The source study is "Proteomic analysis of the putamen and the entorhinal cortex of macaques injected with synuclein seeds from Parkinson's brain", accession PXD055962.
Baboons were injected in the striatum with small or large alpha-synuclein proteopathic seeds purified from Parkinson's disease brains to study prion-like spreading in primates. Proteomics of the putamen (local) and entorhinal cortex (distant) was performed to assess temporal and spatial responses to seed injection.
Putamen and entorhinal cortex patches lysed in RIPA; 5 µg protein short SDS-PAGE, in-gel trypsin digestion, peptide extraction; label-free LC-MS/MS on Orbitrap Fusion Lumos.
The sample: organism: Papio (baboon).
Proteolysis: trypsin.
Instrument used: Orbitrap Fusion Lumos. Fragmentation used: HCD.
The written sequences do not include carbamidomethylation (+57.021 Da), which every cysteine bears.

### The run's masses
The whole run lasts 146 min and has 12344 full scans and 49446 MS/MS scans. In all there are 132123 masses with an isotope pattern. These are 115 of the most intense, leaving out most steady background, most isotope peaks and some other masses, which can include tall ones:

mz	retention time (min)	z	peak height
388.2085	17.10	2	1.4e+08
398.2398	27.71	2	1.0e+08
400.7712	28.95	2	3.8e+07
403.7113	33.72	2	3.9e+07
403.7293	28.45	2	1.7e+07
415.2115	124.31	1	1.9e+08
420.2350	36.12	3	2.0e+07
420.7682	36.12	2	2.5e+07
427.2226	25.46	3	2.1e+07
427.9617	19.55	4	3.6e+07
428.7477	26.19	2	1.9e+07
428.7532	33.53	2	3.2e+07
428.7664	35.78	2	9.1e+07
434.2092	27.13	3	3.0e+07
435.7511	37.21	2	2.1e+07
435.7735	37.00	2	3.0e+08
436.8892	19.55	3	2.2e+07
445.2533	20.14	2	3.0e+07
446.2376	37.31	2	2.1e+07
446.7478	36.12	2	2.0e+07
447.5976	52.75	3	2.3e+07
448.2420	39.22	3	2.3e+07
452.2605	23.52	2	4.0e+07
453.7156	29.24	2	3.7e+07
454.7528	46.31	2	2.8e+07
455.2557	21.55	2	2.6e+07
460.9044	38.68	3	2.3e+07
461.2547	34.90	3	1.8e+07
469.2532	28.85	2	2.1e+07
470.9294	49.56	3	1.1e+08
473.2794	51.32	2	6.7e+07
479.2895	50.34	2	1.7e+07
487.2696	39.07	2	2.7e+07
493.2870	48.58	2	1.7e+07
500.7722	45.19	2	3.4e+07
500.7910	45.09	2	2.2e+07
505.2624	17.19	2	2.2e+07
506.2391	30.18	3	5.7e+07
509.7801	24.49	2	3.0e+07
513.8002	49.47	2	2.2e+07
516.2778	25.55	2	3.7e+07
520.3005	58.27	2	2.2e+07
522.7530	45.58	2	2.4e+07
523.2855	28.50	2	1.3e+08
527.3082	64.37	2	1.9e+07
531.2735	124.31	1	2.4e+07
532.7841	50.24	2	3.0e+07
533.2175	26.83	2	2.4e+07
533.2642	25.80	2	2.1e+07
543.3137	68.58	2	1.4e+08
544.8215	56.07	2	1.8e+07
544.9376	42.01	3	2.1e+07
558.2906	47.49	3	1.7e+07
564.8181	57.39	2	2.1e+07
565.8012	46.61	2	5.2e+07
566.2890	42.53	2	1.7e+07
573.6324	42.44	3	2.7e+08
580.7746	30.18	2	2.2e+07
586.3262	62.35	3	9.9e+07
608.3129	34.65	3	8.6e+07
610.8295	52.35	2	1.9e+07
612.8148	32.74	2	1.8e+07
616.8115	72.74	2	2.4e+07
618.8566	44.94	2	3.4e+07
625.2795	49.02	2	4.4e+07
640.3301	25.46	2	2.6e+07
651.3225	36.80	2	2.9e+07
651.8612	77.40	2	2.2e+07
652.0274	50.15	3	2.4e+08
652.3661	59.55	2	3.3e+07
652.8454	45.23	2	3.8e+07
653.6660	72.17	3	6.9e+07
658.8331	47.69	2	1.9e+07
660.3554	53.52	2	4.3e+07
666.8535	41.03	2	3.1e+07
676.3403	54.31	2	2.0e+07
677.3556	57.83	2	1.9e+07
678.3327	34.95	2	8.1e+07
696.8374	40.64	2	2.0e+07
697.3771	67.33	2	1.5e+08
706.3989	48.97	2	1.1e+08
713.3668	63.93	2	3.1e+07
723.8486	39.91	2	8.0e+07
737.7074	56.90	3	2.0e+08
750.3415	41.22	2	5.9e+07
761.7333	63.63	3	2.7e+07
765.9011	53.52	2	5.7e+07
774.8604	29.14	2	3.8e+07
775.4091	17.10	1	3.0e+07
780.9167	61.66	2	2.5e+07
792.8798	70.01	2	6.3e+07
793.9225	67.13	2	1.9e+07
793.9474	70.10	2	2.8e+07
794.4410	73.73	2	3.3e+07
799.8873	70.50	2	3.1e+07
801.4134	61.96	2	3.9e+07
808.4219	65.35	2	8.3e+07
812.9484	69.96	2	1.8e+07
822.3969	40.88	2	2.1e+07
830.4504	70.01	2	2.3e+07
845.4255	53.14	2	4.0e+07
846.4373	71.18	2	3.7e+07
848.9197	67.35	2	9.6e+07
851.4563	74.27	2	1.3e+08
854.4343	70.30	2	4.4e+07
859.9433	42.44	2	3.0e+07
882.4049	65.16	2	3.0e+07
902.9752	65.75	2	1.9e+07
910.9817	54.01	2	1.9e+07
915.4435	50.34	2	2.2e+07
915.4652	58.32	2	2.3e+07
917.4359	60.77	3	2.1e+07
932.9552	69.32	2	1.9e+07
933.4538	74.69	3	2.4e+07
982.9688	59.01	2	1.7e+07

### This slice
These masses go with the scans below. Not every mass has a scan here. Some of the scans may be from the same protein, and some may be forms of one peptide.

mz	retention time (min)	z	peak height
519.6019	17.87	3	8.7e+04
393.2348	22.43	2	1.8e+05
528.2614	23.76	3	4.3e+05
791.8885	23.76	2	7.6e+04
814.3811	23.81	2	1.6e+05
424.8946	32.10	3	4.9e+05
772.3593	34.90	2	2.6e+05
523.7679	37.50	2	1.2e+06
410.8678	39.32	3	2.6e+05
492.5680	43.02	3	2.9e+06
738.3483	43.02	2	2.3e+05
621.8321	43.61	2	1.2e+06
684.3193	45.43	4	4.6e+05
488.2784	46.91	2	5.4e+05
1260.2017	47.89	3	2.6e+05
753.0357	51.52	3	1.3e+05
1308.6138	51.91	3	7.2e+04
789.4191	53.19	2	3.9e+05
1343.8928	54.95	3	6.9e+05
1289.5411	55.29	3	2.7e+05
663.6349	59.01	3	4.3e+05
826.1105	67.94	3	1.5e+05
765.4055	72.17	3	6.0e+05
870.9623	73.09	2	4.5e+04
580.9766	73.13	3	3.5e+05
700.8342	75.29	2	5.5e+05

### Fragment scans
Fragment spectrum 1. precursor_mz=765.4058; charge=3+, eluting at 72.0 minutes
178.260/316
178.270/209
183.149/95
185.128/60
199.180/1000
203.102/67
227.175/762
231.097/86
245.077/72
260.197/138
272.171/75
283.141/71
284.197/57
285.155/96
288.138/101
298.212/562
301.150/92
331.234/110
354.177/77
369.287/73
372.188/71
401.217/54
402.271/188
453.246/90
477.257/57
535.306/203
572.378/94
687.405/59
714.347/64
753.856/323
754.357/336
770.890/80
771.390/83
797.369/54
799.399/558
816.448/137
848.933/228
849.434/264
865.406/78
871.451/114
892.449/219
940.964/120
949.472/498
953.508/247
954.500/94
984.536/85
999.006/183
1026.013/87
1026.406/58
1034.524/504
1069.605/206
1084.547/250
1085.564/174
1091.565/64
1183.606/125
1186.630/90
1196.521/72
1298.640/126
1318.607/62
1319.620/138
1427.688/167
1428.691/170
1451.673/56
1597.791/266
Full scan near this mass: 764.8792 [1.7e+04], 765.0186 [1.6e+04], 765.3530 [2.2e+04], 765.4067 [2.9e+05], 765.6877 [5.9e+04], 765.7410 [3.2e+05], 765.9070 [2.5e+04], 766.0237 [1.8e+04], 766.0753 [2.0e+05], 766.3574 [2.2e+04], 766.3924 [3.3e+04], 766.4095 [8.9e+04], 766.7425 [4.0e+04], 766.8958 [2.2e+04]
Putative peptide: ILAVNSVGLEDVMHEDAVAALK
How sure: 99%
Source protein: Disks large homolog 4 (DLG4, A0A096P2M8, Papio anubis)
Marked peaks: internal LA (185.128), a2 (199.180), b2 (227.175), internal ED (245.077), y2 (260.197), internal VNS-H2O (283.141), internal LAV (284.197), internal AVN (285.155), b3 (298.212), internal VNS (301.150), y3 (331.234), internal AVNS (372.188), y4 (402.271), y9^2 (477.257), y6 (572.378), y7 (687.405), y13^2 (714.347), y14^2 (770.890), y14^2+i (771.390), y15^2 (799.399), y8 (816.448), y16^2 (848.933), y16^2+i (849.434), y17^2 (892.449), y18-NH3^2 (940.964), y18^2 (949.472), y9 (953.508), y19^2 (999.006), y20-NH3^2 (1026.013), y20^2 (1034.524), y10 (1084.547), y11 (1183.606), y12 (1298.640), y13 (1427.688), y13+i (1428.691), y15 (1597.791)

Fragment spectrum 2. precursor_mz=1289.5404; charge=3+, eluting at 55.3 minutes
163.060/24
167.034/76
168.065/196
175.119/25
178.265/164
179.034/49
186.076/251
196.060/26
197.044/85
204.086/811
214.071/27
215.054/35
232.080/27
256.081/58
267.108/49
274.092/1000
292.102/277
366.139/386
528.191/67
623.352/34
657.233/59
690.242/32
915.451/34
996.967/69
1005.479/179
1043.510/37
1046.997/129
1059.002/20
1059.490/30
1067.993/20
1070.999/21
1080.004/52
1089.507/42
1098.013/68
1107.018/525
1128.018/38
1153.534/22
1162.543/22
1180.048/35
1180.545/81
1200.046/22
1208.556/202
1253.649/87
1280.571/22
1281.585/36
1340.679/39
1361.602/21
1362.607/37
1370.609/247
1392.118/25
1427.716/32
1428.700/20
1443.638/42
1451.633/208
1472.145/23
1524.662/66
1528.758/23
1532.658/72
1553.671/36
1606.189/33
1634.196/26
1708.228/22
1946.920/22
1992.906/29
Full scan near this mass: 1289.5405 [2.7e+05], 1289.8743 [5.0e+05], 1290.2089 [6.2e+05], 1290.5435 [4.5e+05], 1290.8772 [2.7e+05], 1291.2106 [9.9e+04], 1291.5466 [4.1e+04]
Putative peptide: HEN[+1856.6556]TTSSPIQYEFSLTR
How sure: 90%
Source protein: Thy-1 membrane glycoprotein (THY1, A0A096N7S0, Papio anubis)
Marked peaks: oxonium HexNAc-2H2O (168.065), y1 (175.119), oxonium HexNAc-H2O (186.076), oxonium HexNAc (204.086), b2 (267.108), oxonium NeuAc-H2O (274.092), oxonium NeuAc (292.102), oxonium HexHexNAc (366.139), oxonium Hex2HexNAc (528.191), y5 (623.352), oxonium HexHexNAcNeuAc (657.233), y7 (915.451), Y0^2 (1005.479), y8 (1043.510), Y1^2 (1107.018), Y1+Fuc^2 (1180.048), Y1+Fuc^2+i (1180.545), Y2^2 (1208.556), y10 (1253.649), Y2+Fuc^2 (1281.585), y11 (1340.679), y12 (1427.716), Y5^2 (1451.633), y13 (1528.758)

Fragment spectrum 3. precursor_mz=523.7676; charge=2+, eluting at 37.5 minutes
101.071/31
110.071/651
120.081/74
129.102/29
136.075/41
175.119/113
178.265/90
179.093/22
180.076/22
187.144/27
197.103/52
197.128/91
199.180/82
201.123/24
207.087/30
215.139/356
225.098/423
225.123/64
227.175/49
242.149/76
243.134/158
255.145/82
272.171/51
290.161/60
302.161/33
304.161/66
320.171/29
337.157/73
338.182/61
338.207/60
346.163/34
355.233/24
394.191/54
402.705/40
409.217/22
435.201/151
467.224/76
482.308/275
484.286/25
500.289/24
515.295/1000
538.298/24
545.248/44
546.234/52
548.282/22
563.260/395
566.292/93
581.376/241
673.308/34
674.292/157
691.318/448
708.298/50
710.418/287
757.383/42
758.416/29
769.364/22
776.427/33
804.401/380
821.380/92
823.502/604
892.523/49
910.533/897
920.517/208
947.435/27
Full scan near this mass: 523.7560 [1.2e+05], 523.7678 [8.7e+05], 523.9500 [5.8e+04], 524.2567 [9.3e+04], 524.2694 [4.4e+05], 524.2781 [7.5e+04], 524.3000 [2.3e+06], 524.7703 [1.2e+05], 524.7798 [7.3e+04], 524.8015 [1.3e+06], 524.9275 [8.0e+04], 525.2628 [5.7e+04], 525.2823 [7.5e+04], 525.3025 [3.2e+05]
Putative peptide: ELLQQMER
How sure: 99%
Source protein: Glutathione S-transferase LANCL1 (LANCL1, A0A096MVE3, Papio anubis)
Marked peaks: imm. Q (101.071), y1 (175.119), a2 (215.139), b2-H2O (225.123), b2 (243.134), y2 (304.161), y5-H2O^2 (337.157), b3-H2O (338.207), y5^2 (346.163), internal LLQ (355.233), y6-NH3^2 (394.191), y6^2 (402.705), y3 (435.201), y4-H2O (545.248), y4-NH3 (546.234), y4 (563.260), y5-H2O (673.308), y5-NH3 (674.292), y5 (691.318), y6 (804.401)

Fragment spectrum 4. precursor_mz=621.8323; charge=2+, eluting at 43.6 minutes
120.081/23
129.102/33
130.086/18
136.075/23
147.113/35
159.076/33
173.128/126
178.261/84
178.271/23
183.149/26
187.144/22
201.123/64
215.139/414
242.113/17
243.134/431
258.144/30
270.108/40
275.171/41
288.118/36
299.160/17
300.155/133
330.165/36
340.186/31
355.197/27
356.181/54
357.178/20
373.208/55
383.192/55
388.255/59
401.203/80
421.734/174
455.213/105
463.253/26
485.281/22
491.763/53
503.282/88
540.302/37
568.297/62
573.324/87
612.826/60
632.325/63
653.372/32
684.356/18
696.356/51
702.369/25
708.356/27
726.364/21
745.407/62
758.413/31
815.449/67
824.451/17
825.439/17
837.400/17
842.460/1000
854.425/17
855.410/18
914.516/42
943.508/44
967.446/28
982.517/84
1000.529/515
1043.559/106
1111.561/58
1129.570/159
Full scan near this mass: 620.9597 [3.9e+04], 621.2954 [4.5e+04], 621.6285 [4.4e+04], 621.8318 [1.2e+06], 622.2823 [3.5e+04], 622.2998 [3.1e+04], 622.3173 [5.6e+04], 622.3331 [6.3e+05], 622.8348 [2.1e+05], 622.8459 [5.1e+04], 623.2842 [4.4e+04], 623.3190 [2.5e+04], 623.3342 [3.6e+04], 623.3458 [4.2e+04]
Putative peptide: IEGTPLEDIQK
How sure: 99%
Source protein: NADH dehydrogenase [ubiquinone] 1 beta subcomplex subunit 3 (NDUFB3, A0A2I3LXH2, Papio anubis)
Marked peaks: y1-H2O (129.102), y1-NH3 (130.086), y1 (147.113), internal GT (159.076), a2 (215.139), b2 (243.134), y2-NH3 (258.144), internal EGT-H2O (270.108), y2 (275.171), internal EGT (288.118), b3 (300.155), internal PLE (340.186), internal DIQ (357.178), y6^2 (373.208), b4-H2O (383.192), y3 (388.255), b4 (401.203), y7^2 (421.734), internal PLED (455.213), y8-H2O^2 (463.253), y9-H2O^2 (491.763), y4 (503.282), internal PLEDI (568.297), parent-H2O^2 (612.826), y5 (632.325), internal PLEDIQ (696.356), y6 (745.407), y7-H2O (824.451), y7-NH3 (825.439), b8-H2O (837.400), y7 (842.460), b8 (855.410), y8 (943.508), y9-H2O (982.517), y9 (1000.529), y10-H2O (1111.561), y10 (1129.570)
Likely also present: TVEVLEPEVTK (2+), giving b2 (201.123), b3 (330.165), y5 (573.324), y6 (702.369), y7 (815.449), y8 (914.516), y9 (1043.559)

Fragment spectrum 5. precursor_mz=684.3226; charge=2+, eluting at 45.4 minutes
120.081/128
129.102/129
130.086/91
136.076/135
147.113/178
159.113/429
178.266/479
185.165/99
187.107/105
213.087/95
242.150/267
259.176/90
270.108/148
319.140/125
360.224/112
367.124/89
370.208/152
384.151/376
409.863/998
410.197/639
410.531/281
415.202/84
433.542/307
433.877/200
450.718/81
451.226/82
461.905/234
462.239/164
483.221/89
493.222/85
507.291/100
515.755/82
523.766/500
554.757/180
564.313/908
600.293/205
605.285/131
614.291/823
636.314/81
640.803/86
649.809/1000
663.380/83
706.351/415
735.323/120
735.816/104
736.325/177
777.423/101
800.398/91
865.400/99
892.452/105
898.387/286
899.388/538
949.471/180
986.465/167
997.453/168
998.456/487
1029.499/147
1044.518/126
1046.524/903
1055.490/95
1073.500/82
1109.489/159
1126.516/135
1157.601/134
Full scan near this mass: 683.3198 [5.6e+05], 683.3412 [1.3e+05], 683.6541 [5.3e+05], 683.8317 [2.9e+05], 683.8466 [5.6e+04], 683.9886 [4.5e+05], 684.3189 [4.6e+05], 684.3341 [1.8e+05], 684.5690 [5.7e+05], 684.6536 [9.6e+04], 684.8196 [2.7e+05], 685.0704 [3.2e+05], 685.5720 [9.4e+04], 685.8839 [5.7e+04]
Putative peptide: none found

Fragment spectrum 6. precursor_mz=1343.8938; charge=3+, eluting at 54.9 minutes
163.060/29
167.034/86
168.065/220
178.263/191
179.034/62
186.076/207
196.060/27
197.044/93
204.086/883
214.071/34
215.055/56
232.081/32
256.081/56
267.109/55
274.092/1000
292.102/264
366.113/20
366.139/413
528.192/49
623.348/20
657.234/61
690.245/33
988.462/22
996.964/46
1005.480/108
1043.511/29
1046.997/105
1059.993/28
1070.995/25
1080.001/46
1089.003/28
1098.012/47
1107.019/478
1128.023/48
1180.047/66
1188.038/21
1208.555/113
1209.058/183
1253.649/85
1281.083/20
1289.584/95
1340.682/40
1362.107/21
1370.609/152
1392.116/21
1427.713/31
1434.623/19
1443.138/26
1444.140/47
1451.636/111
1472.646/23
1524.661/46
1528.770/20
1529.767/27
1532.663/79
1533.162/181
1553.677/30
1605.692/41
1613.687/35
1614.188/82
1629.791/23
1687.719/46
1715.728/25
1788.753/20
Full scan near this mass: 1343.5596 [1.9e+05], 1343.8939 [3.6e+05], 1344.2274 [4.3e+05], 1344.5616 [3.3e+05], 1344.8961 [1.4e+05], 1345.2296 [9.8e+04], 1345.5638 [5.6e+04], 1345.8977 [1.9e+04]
Putative peptide: HEN[+2018.7084]TTSSPIQYEFSLTR as its M+1 isotope
How sure: 90%
Source protein: Thy-1 membrane glycoprotein (THY1, A0A096N7S0, Papio anubis)
Marked peaks: oxonium HexNAc-2H2O (168.065), oxonium HexNAc-H2O (186.076), oxonium HexNAc (204.086), b2 (267.109), oxonium NeuAc-H2O (274.092), oxonium NeuAc (292.102), oxonium HexHexNAc (366.139), oxonium Hex2HexNAc (528.192), y5 (623.348), oxonium HexHexNAcNeuAc (657.234), Y0^2 (1005.480), y8 (1043.511), Y1^2 (1107.019), Y1+Fuc^2 (1180.047), Y2^2 (1208.555), Y2^2+i (1209.058), y10 (1253.649), Y3^2 (1289.584), y11 (1340.682), y12 (1427.713), Y5^2 (1451.636), y13 (1528.770), y13+i (1529.767), y14 (1629.791)

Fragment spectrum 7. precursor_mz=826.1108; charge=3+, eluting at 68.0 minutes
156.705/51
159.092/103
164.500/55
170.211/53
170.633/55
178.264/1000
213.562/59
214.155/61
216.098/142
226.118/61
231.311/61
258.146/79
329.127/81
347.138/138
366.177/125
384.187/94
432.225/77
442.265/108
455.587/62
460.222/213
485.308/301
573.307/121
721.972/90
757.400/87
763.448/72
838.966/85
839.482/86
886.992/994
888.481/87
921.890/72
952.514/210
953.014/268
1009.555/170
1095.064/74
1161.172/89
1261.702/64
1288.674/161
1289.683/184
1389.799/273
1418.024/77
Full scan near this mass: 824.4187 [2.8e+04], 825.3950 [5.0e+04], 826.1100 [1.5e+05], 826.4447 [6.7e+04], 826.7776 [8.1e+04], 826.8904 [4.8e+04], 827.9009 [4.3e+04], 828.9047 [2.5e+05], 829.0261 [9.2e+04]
Putative peptide: MSQLLMPGGTAPSPLRPWAPQIK
How sure: 90%
Source protein: Synapsin III (SYN3, A9CB45, Papio anubis)
Marked peaks: imm. W (159.092), internal SQ (216.098), internal PQ (226.118), b3-H2O (329.127), b3 (347.138), internal PGGTA (384.187), a4 (432.225), internal SQLL (442.265), b4 (460.222), y4 (485.308), b5 (573.307), y7 (839.482), y17^2 (886.992), y18^2 (952.514), y18^2+i (953.014), y12 (1389.799)

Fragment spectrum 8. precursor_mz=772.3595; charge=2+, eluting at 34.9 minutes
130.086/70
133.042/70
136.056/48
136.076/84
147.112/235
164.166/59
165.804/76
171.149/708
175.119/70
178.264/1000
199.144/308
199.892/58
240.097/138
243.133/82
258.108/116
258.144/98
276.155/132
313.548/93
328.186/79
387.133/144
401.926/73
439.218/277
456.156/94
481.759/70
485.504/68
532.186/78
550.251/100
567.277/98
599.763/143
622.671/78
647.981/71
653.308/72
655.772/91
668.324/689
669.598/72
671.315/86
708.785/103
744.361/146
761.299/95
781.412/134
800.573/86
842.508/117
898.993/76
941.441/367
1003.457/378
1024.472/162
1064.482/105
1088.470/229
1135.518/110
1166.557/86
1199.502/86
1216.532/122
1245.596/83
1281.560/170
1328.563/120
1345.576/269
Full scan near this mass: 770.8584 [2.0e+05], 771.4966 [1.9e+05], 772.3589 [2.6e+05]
Putative peptide: VVEQM[+15.9949]CITQYEK
How sure: 99%
Source protein: Major prion protein (PRNP, A0A096MLU4, Papio anubis)
Marked peaks: y1-NH3 (130.086), imm. C(cam) (133.042), imm. Y (136.076), y1 (147.112), a2 (171.149), b2 (199.144), internal EQ-H2O (240.097), internal EQ (258.108), y2-H2O (258.144), y2 (276.155), b3 (328.186), y3 (439.218), y4-NH3 (550.251), y4 (567.277), y9-H2O^2 (599.763), y5 (668.324), y6 (781.412), y7 (941.441), y8-CH4SO (1024.472), y8 (1088.470), y9-NH3 (1199.502), y9 (1216.532), y10 (1345.576)

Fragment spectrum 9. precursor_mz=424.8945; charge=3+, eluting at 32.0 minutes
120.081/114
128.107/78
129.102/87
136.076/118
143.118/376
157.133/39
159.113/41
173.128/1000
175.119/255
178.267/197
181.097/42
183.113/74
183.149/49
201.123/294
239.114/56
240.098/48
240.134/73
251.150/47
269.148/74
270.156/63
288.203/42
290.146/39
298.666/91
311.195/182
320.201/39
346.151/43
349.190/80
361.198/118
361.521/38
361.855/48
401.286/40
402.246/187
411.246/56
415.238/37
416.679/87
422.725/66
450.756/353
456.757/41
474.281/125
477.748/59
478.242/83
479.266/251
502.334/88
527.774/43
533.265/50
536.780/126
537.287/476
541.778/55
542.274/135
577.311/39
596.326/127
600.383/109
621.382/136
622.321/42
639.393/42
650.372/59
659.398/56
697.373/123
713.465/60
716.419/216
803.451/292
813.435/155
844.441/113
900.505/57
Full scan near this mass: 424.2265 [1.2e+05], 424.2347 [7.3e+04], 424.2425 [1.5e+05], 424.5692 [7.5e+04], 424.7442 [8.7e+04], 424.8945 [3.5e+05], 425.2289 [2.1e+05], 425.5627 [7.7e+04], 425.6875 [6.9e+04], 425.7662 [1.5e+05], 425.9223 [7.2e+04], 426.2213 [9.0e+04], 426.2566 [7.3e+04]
Putative peptide: SLGAWNLENLR
How sure: 40%
Lower-ranked matches: anything else (confidence 60%)
Source protein: Nestin (NES, A0A096NYU4, Papio anubis), if the peptide is right
Marked peaks: a2 (173.128), y1 (175.119), b2-H2O (183.113), b2 (201.123), b3-H2O (240.134), y2 (288.203), y3 (402.246), y9-H2O^2 (527.774), y9^2 (536.780)

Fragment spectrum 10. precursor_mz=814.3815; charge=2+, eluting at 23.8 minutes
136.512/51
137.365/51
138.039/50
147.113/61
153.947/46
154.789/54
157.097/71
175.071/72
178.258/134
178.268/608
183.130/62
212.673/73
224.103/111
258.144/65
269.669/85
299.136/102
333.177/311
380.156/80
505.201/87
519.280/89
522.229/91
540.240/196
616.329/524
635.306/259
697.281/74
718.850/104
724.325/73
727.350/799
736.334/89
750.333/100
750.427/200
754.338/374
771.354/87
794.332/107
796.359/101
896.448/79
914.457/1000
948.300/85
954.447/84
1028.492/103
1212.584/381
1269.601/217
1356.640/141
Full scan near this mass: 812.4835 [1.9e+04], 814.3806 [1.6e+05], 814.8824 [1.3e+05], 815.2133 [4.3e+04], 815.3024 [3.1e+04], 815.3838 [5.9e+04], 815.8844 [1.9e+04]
Putative peptide: SSPSGPSNPSNPSVGEK
How sure: 99%
Source protein: BRI3 binding protein (BRI3BP, A0A2I3N831, Papio anubis)
Marked peaks: y1 (147.113), internal VG (157.097), b2 (175.071), y2-H2O (258.144), internal PSN (299.136), y3 (333.177), y5 (519.280), internal PSGPSN (540.240), y6 (616.329), y13^2 (635.306), b8-NH3 (697.281), y15^2 (727.350), b9-NH3 (794.332), y9-H2O (896.448), y9 (914.457), y10 (1028.492), y12 (1212.584), y13 (1269.601), y14 (1356.640)

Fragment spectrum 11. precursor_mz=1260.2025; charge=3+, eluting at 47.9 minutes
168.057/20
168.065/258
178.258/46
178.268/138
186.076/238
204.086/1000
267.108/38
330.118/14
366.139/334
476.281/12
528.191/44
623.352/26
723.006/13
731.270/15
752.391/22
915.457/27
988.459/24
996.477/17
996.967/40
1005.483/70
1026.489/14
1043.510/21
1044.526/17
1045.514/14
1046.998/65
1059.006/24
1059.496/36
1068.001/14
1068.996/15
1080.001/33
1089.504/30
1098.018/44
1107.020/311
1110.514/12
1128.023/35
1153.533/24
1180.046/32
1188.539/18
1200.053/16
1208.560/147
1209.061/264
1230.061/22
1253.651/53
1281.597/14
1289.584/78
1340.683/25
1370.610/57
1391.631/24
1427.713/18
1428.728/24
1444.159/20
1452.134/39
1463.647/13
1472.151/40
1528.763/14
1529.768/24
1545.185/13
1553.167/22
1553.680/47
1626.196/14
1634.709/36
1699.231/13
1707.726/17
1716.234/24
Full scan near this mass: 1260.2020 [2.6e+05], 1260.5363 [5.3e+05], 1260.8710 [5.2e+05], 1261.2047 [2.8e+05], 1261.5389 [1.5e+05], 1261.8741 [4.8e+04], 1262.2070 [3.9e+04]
Putative peptide: HEN[+1768.6395]TTSSPIQYEFSLTR
How sure: 90%
Source protein: Thy-1 membrane glycoprotein (THY1, A0A096N7S0, Papio anubis)
Marked peaks: oxonium HexNAc-2H2O (168.065), oxonium HexNAc-H2O (186.076), oxonium HexNAc (204.086), b2 (267.108), oxonium HexHexNAc (366.139), y4 (476.281), oxonium Hex2HexNAc (528.191), y5 (623.352), y6 (752.391), y7 (915.457), Y0^2 (1005.483), y8-NH3 (1026.489), y8 (1043.510), Y1^2 (1107.020), Y1+Fuc^2 (1180.046), Y2^2 (1208.560), Y2^2+i (1209.061), y10 (1253.651), Y2+Fuc^2 (1281.597), Y3^2 (1289.584), y11 (1340.683), y12 (1427.713), y12+i (1428.728), y13 (1528.763), y13+i (1529.768)

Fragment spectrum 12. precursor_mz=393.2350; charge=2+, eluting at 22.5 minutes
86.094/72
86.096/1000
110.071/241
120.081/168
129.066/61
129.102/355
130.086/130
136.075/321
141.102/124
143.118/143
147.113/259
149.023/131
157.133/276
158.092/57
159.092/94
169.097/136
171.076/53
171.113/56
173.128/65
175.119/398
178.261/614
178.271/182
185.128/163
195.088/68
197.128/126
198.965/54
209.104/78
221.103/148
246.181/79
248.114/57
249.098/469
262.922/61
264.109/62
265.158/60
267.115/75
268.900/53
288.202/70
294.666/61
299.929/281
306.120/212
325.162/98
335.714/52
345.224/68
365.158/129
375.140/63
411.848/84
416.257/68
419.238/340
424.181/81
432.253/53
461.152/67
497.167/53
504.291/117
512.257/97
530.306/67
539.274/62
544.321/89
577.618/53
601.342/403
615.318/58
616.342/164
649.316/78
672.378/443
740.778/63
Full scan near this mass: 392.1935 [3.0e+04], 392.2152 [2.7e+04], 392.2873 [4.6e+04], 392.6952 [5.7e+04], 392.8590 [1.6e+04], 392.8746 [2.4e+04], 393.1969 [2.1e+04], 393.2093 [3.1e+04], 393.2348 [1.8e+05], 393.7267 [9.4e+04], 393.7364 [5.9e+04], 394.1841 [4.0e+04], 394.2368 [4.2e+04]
Putative peptide: IAANQLR
How sure: 99%
Source protein: Ras protein specific guanine nucleotide releasing factor 2 (RASGRF2, A0A096MMY2, Papio anubis)
Marked peaks: imm. L/I (86.096), a2 (157.133), y1-NH3 (158.092), y1 (175.119), b2 (185.128), y2 (288.202), y3 (416.257), y4 (530.306), y5 (601.342), y6 (672.378)

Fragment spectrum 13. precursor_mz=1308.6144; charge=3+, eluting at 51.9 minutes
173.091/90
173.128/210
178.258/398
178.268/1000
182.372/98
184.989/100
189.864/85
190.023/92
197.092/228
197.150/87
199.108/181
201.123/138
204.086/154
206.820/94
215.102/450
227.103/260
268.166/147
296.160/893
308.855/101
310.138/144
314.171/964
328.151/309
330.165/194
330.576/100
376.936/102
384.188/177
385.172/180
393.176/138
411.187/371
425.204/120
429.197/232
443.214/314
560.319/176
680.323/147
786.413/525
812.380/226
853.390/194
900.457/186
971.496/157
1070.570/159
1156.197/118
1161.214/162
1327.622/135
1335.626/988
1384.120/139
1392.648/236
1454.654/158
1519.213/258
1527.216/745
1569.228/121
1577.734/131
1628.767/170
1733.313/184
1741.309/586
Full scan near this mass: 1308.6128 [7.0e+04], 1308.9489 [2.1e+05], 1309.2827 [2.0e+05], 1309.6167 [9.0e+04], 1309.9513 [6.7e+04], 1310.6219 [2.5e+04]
Putative peptide: [+42.0106]-ATVEPETTPTANPPTTEEEKTESNQEVANPEHYIK
How sure: 90%
Source protein: Eukaryotic translation initiation factor 4E (EIF4E, A0A2I3LNQ4, Papio anubis)
Marked peaks: internal TA (173.091), internal TV-CO (173.128), b2-H2O (197.092), internal TP (199.108), internal TV (201.123), b2 (215.102), internal EP (227.103), b3-H2O (296.160), internal PET-H2O (310.138), b3 (314.171), internal PET (328.151), internal TVE (330.165), internal PTAN (384.188), b4-H2O (425.204), internal PETT (429.197), b4 (443.214), y4 (560.319), y6 (786.413), b8-H2O (853.390), y7 (900.457), y8 (971.496), y9 (1070.570), y23^2 (1335.626), y24^2 (1392.648), y27^2 (1527.216), y28-NH3^2 (1569.228), y28^2 (1577.734), y31^2 (1741.309)

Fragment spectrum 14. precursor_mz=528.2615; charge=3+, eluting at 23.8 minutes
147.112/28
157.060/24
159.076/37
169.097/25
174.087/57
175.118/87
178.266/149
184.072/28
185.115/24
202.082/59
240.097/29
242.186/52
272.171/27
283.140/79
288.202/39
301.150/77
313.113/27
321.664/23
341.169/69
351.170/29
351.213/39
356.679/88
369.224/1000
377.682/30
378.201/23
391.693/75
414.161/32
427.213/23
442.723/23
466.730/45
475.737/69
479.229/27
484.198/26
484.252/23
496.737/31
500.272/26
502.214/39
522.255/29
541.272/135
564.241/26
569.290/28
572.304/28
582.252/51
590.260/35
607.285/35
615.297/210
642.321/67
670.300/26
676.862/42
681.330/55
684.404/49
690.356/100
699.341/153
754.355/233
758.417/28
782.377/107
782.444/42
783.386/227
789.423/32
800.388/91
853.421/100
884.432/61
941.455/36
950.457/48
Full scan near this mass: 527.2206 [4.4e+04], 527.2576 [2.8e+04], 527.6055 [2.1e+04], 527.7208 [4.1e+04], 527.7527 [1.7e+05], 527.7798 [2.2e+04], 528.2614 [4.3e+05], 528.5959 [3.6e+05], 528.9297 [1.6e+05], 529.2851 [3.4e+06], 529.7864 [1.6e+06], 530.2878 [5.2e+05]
Putative peptide: LKEEDPATGTGDPPR
How sure: 99%
Source protein: Ubiquitin carboxyl-terminal hydrolase (USP5, A0A096NXI9, Papio anubis)
Marked peaks: internal TG (159.076), internal PA (169.097), y1 (175.118), y3^2 (185.115), b2 (242.186), y2 (272.171), y6^2 (321.664), y7-H2O^2 (341.169), y3-H2O (351.213), b6^2 (356.679), y3 (369.224), y8-H2O^2 (391.693), y9-H2O^2 (427.213), b8^2 (442.723), y10-H2O^2 (475.737), y4 (484.252), b4 (500.272), internal KEED (502.214), parent-H2O^3 (522.255), y5 (541.272), b5 (615.297), y6 (642.321), y7-H2O (681.330), y7 (699.341), y8-H2O (782.377), b7 (783.386), y8 (800.388), y9-H2O (853.421), b8 (884.432), b9 (941.455)
Likely also present: NSVFQQGM[+15.9949]K (2+), giving y1 (147.112), b2 (202.082), b3 (301.150), y3 (351.170), y4 (479.229), y5 (607.285), y6 (754.355)

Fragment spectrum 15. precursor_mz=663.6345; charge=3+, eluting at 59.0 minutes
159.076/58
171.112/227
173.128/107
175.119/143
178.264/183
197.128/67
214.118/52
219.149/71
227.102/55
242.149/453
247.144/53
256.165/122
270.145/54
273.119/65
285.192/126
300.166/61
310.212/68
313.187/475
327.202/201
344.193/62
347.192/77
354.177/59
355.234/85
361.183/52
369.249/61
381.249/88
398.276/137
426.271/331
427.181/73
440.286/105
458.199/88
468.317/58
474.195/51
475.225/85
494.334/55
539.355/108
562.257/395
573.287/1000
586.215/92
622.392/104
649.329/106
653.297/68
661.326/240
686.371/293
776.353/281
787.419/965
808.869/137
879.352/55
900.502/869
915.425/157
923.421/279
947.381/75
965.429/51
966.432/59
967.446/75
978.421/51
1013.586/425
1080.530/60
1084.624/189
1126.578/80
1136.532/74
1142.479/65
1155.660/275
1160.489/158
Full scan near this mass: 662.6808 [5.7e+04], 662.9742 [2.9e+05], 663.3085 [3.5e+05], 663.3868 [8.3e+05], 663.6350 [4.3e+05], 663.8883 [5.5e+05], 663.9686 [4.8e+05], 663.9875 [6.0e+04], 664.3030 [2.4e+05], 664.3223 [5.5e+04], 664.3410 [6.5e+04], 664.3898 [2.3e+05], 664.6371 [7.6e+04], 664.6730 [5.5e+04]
Putative peptide: GTGGVDTAAVGGVFDVSNADR with an aluminium ion in place of three protons (+23.958 Da) (unlocalised)
How sure: 40%
Lower-ranked matches: anything else (confidence 60%)
Source protein: Creatine kinase B-type (CKB, A0A096NJY5, Papio anubis), if the peptide is right
Marked peaks: b2 (159.076), y1 (175.119), b4 (273.119), b5-H2O (354.177), y3 (361.183), y4-NH3 (458.199), y8^2 (474.195), y4 (475.225), y5 (562.257), y6 (661.326), y8 (947.381), y20^2 (966.432), y11-H2O (1142.479), y11 (1160.489)

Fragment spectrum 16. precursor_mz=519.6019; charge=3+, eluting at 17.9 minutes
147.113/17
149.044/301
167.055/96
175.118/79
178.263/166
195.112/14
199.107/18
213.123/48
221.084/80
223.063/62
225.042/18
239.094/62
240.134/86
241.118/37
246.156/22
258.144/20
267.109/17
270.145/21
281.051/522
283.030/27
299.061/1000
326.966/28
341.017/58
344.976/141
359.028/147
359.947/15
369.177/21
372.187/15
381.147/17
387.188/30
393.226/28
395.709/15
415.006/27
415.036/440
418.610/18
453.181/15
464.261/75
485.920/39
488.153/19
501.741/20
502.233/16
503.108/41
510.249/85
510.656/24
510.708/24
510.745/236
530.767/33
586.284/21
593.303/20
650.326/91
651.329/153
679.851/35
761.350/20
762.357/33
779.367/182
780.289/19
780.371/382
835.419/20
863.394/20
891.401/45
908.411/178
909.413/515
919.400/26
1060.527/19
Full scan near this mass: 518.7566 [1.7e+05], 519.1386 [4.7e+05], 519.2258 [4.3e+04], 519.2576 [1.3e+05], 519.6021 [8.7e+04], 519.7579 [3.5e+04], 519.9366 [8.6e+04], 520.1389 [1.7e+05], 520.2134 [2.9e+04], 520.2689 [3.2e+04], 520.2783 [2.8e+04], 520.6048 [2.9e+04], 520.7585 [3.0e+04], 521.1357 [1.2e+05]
Putative peptide: TPAVQPQHSHEAVR
How sure: 90%
Source protein: Family with sequence similarity 131 member B (FAM131B, A0A096MSP8, Papio anubis)
Marked peaks: y1 (175.118), b2 (199.107), b3 (270.145), y13^3 (485.920), y9^2 (530.767), y10-NH3^2 (586.284), y12^2 (679.851), y7 (835.419), y9 (1060.527)
Likely also present: KEEGEAFAR (2+), giving y2 (246.156), b2 (258.144), b3 (387.188), y3 (393.226), y4 (464.261), y5 (593.303), y6 (650.326), y7 (779.367), y8 (908.411)

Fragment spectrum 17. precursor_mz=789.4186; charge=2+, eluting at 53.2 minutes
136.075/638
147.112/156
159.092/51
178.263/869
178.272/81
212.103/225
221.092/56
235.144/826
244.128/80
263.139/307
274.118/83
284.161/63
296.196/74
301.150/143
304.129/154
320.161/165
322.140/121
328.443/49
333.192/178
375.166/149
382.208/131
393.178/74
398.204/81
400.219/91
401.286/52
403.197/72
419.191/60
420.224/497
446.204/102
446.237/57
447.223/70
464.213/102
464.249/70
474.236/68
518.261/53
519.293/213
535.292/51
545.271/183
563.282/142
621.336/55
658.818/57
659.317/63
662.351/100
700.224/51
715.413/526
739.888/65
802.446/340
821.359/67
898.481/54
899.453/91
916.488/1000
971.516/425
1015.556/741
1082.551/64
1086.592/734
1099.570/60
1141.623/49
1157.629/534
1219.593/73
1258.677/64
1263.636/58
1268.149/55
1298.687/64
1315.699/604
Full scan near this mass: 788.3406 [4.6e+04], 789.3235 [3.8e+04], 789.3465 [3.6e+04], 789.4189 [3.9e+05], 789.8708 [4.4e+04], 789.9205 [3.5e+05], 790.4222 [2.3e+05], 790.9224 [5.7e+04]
Putative peptide: VYGTAAVNSPVVSWK
How sure: 99%
Source protein: Catenin alpha-2 (CTNNA2, A0A2I3M703, Papio anubis)
Marked peaks: imm. Y (136.075), y1 (147.112), imm. W (159.092), internal YG (221.092), a2 (235.144), internal TAA (244.128), b2 (263.139), internal SW (274.118), internal SPV (284.161), internal PVV (296.196), internal VNS (301.150), internal YGT-H2O (304.129), b3 (320.161), internal YGT (322.140), y2 (333.192), internal YGTA (393.178), internal VNSP (398.204), b4-H2O (403.197), y3 (420.224), b5-H2O (474.236), y4 (519.293), y10-NH3^2 (535.292), b6-H2O (545.271), b6 (563.282), y12-NH3^2 (621.336), b7 (662.351), y6 (715.413), y14^2 (739.888), y7 (802.446), y8-H2O (898.481), y8-NH3 (899.453), y8 (916.488), y9 (1015.556), y10 (1086.592), y11 (1157.629), y12 (1258.677), y13 (1315.699)

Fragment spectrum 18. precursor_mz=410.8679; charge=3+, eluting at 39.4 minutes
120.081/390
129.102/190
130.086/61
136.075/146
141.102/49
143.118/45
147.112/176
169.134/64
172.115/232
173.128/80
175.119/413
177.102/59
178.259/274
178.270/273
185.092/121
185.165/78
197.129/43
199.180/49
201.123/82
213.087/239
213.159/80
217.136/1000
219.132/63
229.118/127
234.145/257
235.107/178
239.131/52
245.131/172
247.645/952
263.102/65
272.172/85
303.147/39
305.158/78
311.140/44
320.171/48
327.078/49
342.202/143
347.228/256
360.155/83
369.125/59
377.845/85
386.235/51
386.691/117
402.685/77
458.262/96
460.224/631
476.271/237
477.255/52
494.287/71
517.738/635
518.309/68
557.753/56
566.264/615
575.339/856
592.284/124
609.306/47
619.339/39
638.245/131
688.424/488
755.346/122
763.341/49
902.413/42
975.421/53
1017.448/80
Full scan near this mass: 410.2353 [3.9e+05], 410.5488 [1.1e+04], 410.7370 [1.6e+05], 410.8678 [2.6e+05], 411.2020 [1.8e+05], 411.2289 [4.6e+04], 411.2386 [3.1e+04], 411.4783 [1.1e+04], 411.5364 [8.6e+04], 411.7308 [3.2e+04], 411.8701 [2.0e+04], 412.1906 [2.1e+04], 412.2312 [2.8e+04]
Putative peptide: VPDFYDYRR
How sure: 99%
Source protein: Ubiquinol-cytochrome c reductase, Rieske iron-sulfur polypeptide 1 (UQCRFS1, A0A0A0MXF2, Papio anubis)
Marked peaks: imm. F (120.081), imm. Y (136.075), a2 (169.134), y1 (175.119), internal PD-CO (185.092), b2 (197.129), internal PD (213.087), internal DF-CO (235.107), y3-NH3^2 (239.131), y3^2 (247.645), internal DF (263.102), y4^2 (305.158), internal FY (311.140), internal YR (320.171), internal PDF (360.155), y8^3 (377.845), y5^2 (386.691), y6^2 (460.224), y3-H2O (476.271), y3-NH3 (477.255), y3 (494.287), y7^2 (517.738), y8-NH3^2 (557.753), y8^2 (566.264), y4-NH3 (592.284), y4 (609.306), internal PDFYD (638.245), y5-NH3 (755.346), y6-NH3 (902.413), y7-NH3 (1017.448)

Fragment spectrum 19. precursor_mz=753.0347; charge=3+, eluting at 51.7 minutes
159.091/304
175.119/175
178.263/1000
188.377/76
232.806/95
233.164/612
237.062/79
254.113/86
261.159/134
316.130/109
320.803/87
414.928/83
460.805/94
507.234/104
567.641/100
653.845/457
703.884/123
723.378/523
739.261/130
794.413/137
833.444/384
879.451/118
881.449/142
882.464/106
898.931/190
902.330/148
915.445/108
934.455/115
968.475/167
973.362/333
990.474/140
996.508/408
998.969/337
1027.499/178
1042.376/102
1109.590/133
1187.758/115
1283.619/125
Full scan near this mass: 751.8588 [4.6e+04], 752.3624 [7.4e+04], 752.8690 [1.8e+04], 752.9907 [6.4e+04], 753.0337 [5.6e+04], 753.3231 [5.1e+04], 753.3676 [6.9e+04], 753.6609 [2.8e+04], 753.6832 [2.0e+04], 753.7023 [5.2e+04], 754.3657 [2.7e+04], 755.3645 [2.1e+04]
Putative peptide: FIEAGQYN[+0.9840]SHLYGTSVQSVR
How sure: 80%
Lower-ranked matches: FIEAGQ[+0.9840]YNSHLYGTSVQSVR (confidence 10%)
The fragments leave the site open.
Source protein: Disks large homolog 4 (DLG4, A0A096P2M8, Papio anubis)
Marked peaks for the leading candidate: y1 (175.119), a2 (233.164), b2 (261.159), y8 (833.444), y16^2 (898.931), y17^2 (934.455), y9 (996.508), y18^2 (998.969), y10 (1109.590)

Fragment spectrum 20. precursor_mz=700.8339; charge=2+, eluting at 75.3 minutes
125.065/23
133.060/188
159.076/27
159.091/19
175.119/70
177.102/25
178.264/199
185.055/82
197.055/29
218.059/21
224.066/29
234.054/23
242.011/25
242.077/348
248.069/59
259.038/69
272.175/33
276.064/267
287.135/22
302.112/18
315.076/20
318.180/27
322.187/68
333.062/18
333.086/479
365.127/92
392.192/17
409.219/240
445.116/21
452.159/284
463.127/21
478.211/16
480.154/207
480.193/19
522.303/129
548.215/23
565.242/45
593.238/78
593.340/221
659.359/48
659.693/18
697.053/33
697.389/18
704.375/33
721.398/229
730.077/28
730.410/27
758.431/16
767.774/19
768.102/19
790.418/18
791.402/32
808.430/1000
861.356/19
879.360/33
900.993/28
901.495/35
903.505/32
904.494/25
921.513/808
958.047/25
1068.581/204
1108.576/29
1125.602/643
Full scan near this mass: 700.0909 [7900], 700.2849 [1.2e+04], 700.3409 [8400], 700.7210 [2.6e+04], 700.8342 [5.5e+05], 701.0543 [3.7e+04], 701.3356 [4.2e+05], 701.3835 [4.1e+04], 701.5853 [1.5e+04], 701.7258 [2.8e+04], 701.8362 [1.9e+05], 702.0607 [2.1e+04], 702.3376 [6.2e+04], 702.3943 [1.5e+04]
Putative peptide: DCGFLSQALSFR
How sure: 99%
Source protein: Disks large homolog 4 (DLG4, A0A096P2M8, Papio anubis)
Marked peaks: y1 (175.119), internal CG (218.059), a2 (248.069), b2 (276.064), internal SQA (287.135), b3-H2O (315.076), internal GFL (318.180), y2 (322.187), b3 (333.086), internal CGF (365.127), y3-NH3 (392.192), y3 (409.219), a4 (452.159), internal CGFL (478.211), b4 (480.154), y4 (522.303), a5 (565.242), b5 (593.238), y5 (593.340), y6-NH3 (704.375), y6 (721.398), y7-H2O (790.418), y7-NH3 (791.402), y7 (808.430), b8-H2O (861.356), b8 (879.360), y8-H2O (903.505), y8-NH3 (904.494), y8 (921.513), y9 (1068.581), y10-NH3 (1108.576), y10 (1125.602)

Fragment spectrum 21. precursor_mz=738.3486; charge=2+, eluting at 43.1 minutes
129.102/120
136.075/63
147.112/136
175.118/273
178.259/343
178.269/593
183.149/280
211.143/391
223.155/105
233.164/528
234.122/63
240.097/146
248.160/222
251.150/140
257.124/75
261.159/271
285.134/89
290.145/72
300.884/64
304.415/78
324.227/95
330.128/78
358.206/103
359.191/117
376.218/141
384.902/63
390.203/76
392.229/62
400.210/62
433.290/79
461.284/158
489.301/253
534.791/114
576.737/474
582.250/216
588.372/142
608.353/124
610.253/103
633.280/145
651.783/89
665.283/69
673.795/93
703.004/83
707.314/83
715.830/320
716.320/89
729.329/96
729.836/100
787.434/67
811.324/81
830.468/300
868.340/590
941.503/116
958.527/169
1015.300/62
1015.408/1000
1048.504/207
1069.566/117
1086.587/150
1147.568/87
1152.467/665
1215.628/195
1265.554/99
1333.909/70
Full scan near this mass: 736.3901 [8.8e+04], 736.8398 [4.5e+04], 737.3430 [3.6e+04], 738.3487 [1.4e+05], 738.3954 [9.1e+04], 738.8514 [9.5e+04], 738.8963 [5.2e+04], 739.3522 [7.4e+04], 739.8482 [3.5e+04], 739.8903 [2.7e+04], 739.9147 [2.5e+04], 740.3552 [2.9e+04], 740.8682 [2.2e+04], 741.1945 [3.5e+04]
Putative peptide: PLIHFGNDYEDR
How sure: 99%
Source protein: Major prion protein (PRNP, A0A096MLU4, Papio anubis)
Marked peaks: imm. Y (136.075), y1 (175.118), a2 (183.149), b2 (211.143), internal IH-CO (223.155), internal IH (251.150), internal HF (285.134), y2 (290.145), b3 (324.227), a4 (433.290), b4 (461.284), y9^2 (576.737), y4 (582.250), b5 (608.353), y10^2 (633.280), parent-NH3^2 (729.836), y6 (811.324), y7 (868.340), y8 (1015.408), y9 (1152.467), y10 (1265.554)

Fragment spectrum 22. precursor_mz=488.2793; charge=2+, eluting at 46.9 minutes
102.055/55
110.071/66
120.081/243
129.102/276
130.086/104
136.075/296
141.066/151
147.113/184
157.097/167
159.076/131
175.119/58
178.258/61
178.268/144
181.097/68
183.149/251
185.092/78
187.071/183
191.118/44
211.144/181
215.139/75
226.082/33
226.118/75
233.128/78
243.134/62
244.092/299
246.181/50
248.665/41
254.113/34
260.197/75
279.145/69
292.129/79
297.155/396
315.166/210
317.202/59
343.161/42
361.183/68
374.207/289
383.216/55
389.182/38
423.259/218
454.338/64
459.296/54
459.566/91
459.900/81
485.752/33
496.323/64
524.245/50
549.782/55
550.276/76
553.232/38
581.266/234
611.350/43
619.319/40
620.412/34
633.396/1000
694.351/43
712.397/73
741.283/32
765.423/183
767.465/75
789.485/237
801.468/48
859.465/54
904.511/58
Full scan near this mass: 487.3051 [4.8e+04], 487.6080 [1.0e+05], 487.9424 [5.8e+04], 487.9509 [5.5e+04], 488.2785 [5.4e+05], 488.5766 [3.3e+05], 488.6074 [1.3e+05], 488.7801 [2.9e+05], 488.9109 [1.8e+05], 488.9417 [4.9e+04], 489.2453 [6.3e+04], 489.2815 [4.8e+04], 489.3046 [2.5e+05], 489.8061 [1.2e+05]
Putative peptide: ADGVPIYLK
How sure: 99%
Source protein: Cytochrome c oxidase subunit 7A2-like, mitochondrial (COX7A2L, A0A8I5NS56, Papio anubis)
Marked peaks: y1-H2O (129.102), y1-NH3 (130.086), imm. Y (136.075), y1 (147.113), a2 (159.076), b2 (187.071), b3-H2O (226.082), b3 (244.092), y2 (260.197), a4 (315.166), y5^2 (317.202), b4 (343.161), internal PIY (374.207), y3 (423.259), y5 (633.396), y7 (789.485), y8 (904.511)
Likely also present: KLVIPSELGYGER (3+), giving y1 (175.119), y3 (361.183), b4 (454.338), y4 (524.245), y5 (581.266), y6 (694.351), b7 (767.465)

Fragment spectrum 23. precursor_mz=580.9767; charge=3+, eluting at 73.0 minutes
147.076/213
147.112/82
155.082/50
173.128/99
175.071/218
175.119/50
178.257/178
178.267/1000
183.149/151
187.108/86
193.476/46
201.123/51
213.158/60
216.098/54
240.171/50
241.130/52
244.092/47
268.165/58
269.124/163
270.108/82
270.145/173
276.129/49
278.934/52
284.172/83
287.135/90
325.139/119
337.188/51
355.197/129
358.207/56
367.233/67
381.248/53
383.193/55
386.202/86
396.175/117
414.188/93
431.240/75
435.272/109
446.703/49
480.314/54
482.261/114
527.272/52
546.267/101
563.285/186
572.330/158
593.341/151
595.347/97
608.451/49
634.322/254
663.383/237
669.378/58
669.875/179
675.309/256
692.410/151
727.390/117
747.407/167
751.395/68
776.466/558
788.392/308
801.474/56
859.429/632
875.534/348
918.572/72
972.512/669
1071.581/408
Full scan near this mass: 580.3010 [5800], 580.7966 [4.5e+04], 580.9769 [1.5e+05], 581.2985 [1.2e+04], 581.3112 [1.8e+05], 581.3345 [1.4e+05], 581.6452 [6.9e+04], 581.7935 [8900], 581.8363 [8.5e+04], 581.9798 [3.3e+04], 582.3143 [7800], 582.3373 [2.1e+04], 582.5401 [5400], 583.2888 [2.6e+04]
Putative peptide: SSLDGPIVLAIEDFHK
How sure: 99%
Source protein: Cytoplasmic FMR1-interacting protein (CYFIP2, A0A2I3LE50, Papio anubis)
Marked peaks: a2 (147.076), y1 (147.112), b2 (175.071), internal GPI (268.165), internal DGP (270.108), b3-H2O (270.145), y2 (284.172), internal GPIV (367.233), internal LDGP (383.193), y3 (431.240), y4 (546.267), y12^2 (669.875), y5 (675.309), y13^2 (727.390), b8-H2O (751.395), y6 (788.392), y7 (859.429), y8 (972.512), y9 (1071.581)
Likely also present: GGTAVILDIFR (2+), giving y1 (175.119), b3 (216.098), b4 (287.135), b5 (386.202), y3 (435.272), y5 (663.383), y6 (776.466), y7 (875.534)

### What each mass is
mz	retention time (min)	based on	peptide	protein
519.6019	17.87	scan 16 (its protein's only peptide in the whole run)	TPAVQPQHSHEAVR	FAM131B (rests on one peptide)
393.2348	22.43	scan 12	IAANQLR	RASGRF2
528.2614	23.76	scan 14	LKEEDPATGTGDPPR	USP5
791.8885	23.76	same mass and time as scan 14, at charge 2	LKEEDPATGTGDPPR	USP5
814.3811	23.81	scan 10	SSPSGPSNPSNPSVGEK	BRI3BP
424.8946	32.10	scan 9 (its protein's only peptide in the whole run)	SLGAWNLENLR (only a guess)	NES, if the peptide is right (rests on one peptide)
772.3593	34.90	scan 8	VVEQM[+15.9949]CITQYEK	PRNP
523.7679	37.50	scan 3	ELLQQMER	LANCL1
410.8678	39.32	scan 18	VPDFYDYRR	UQCRFS1
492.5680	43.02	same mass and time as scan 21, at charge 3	PLIHFGNDYEDR	PRNP
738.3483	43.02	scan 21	PLIHFGNDYEDR	PRNP
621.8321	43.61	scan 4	IEGTPLEDIQK	NDUFB3
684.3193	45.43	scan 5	no label	-
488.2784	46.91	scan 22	ADGVPIYLK	COX7A2L
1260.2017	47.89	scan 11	HEN[+1768.6395]TTSSPIQYEFSLTR	THY1
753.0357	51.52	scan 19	FIEAGQYN[+0.9840]SHLYGTSVQSVR (site uncertain)	DLG4
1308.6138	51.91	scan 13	[+42.0106]-ATVEPETTPTANPPTTEEEKTESNQEVANPEHYIK	EIF4E
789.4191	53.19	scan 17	VYGTAAVNSPVVSWK	CTNNA2
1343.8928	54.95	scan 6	HEN[+2018.7084]TTSSPIQYEFSLTR as its M+1 isotope	THY1
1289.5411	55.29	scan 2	HEN[+1856.6556]TTSSPIQYEFSLTR	THY1
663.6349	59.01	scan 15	GTGGVDTAAVGGVFDVSNADR plus an aluminium ion in place of three protons (+23.958 Da), site not determined (only a guess)	CKB, if the peptide is right
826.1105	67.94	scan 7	MSQLLMPGGTAPSPLRPWAPQIK	SYN3
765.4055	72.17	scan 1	ILAVNSVGLEDVMHEDAVAALK	DLG4
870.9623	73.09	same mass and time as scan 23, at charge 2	SSLDGPIVLAIEDFHK	CYFIP2
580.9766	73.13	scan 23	SSLDGPIVLAIEDFHK	CYFIP2
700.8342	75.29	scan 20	DCGFLSQALSFR	DLG4

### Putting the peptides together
- Scans 1, 19 and 20: 3 peptides of Disks large homolog 4 (DLG4, A0A096P2M8, Papio anubis). These scans cover residues 255-276, 487-498 and 641-660 of its 767 residues.
- Scans 8 and 21: 2 peptides of Major prion protein (PRNP, A0A096MLU4, Papio anubis). These scans cover residues 113-124 and 185-196 of its 229 residues.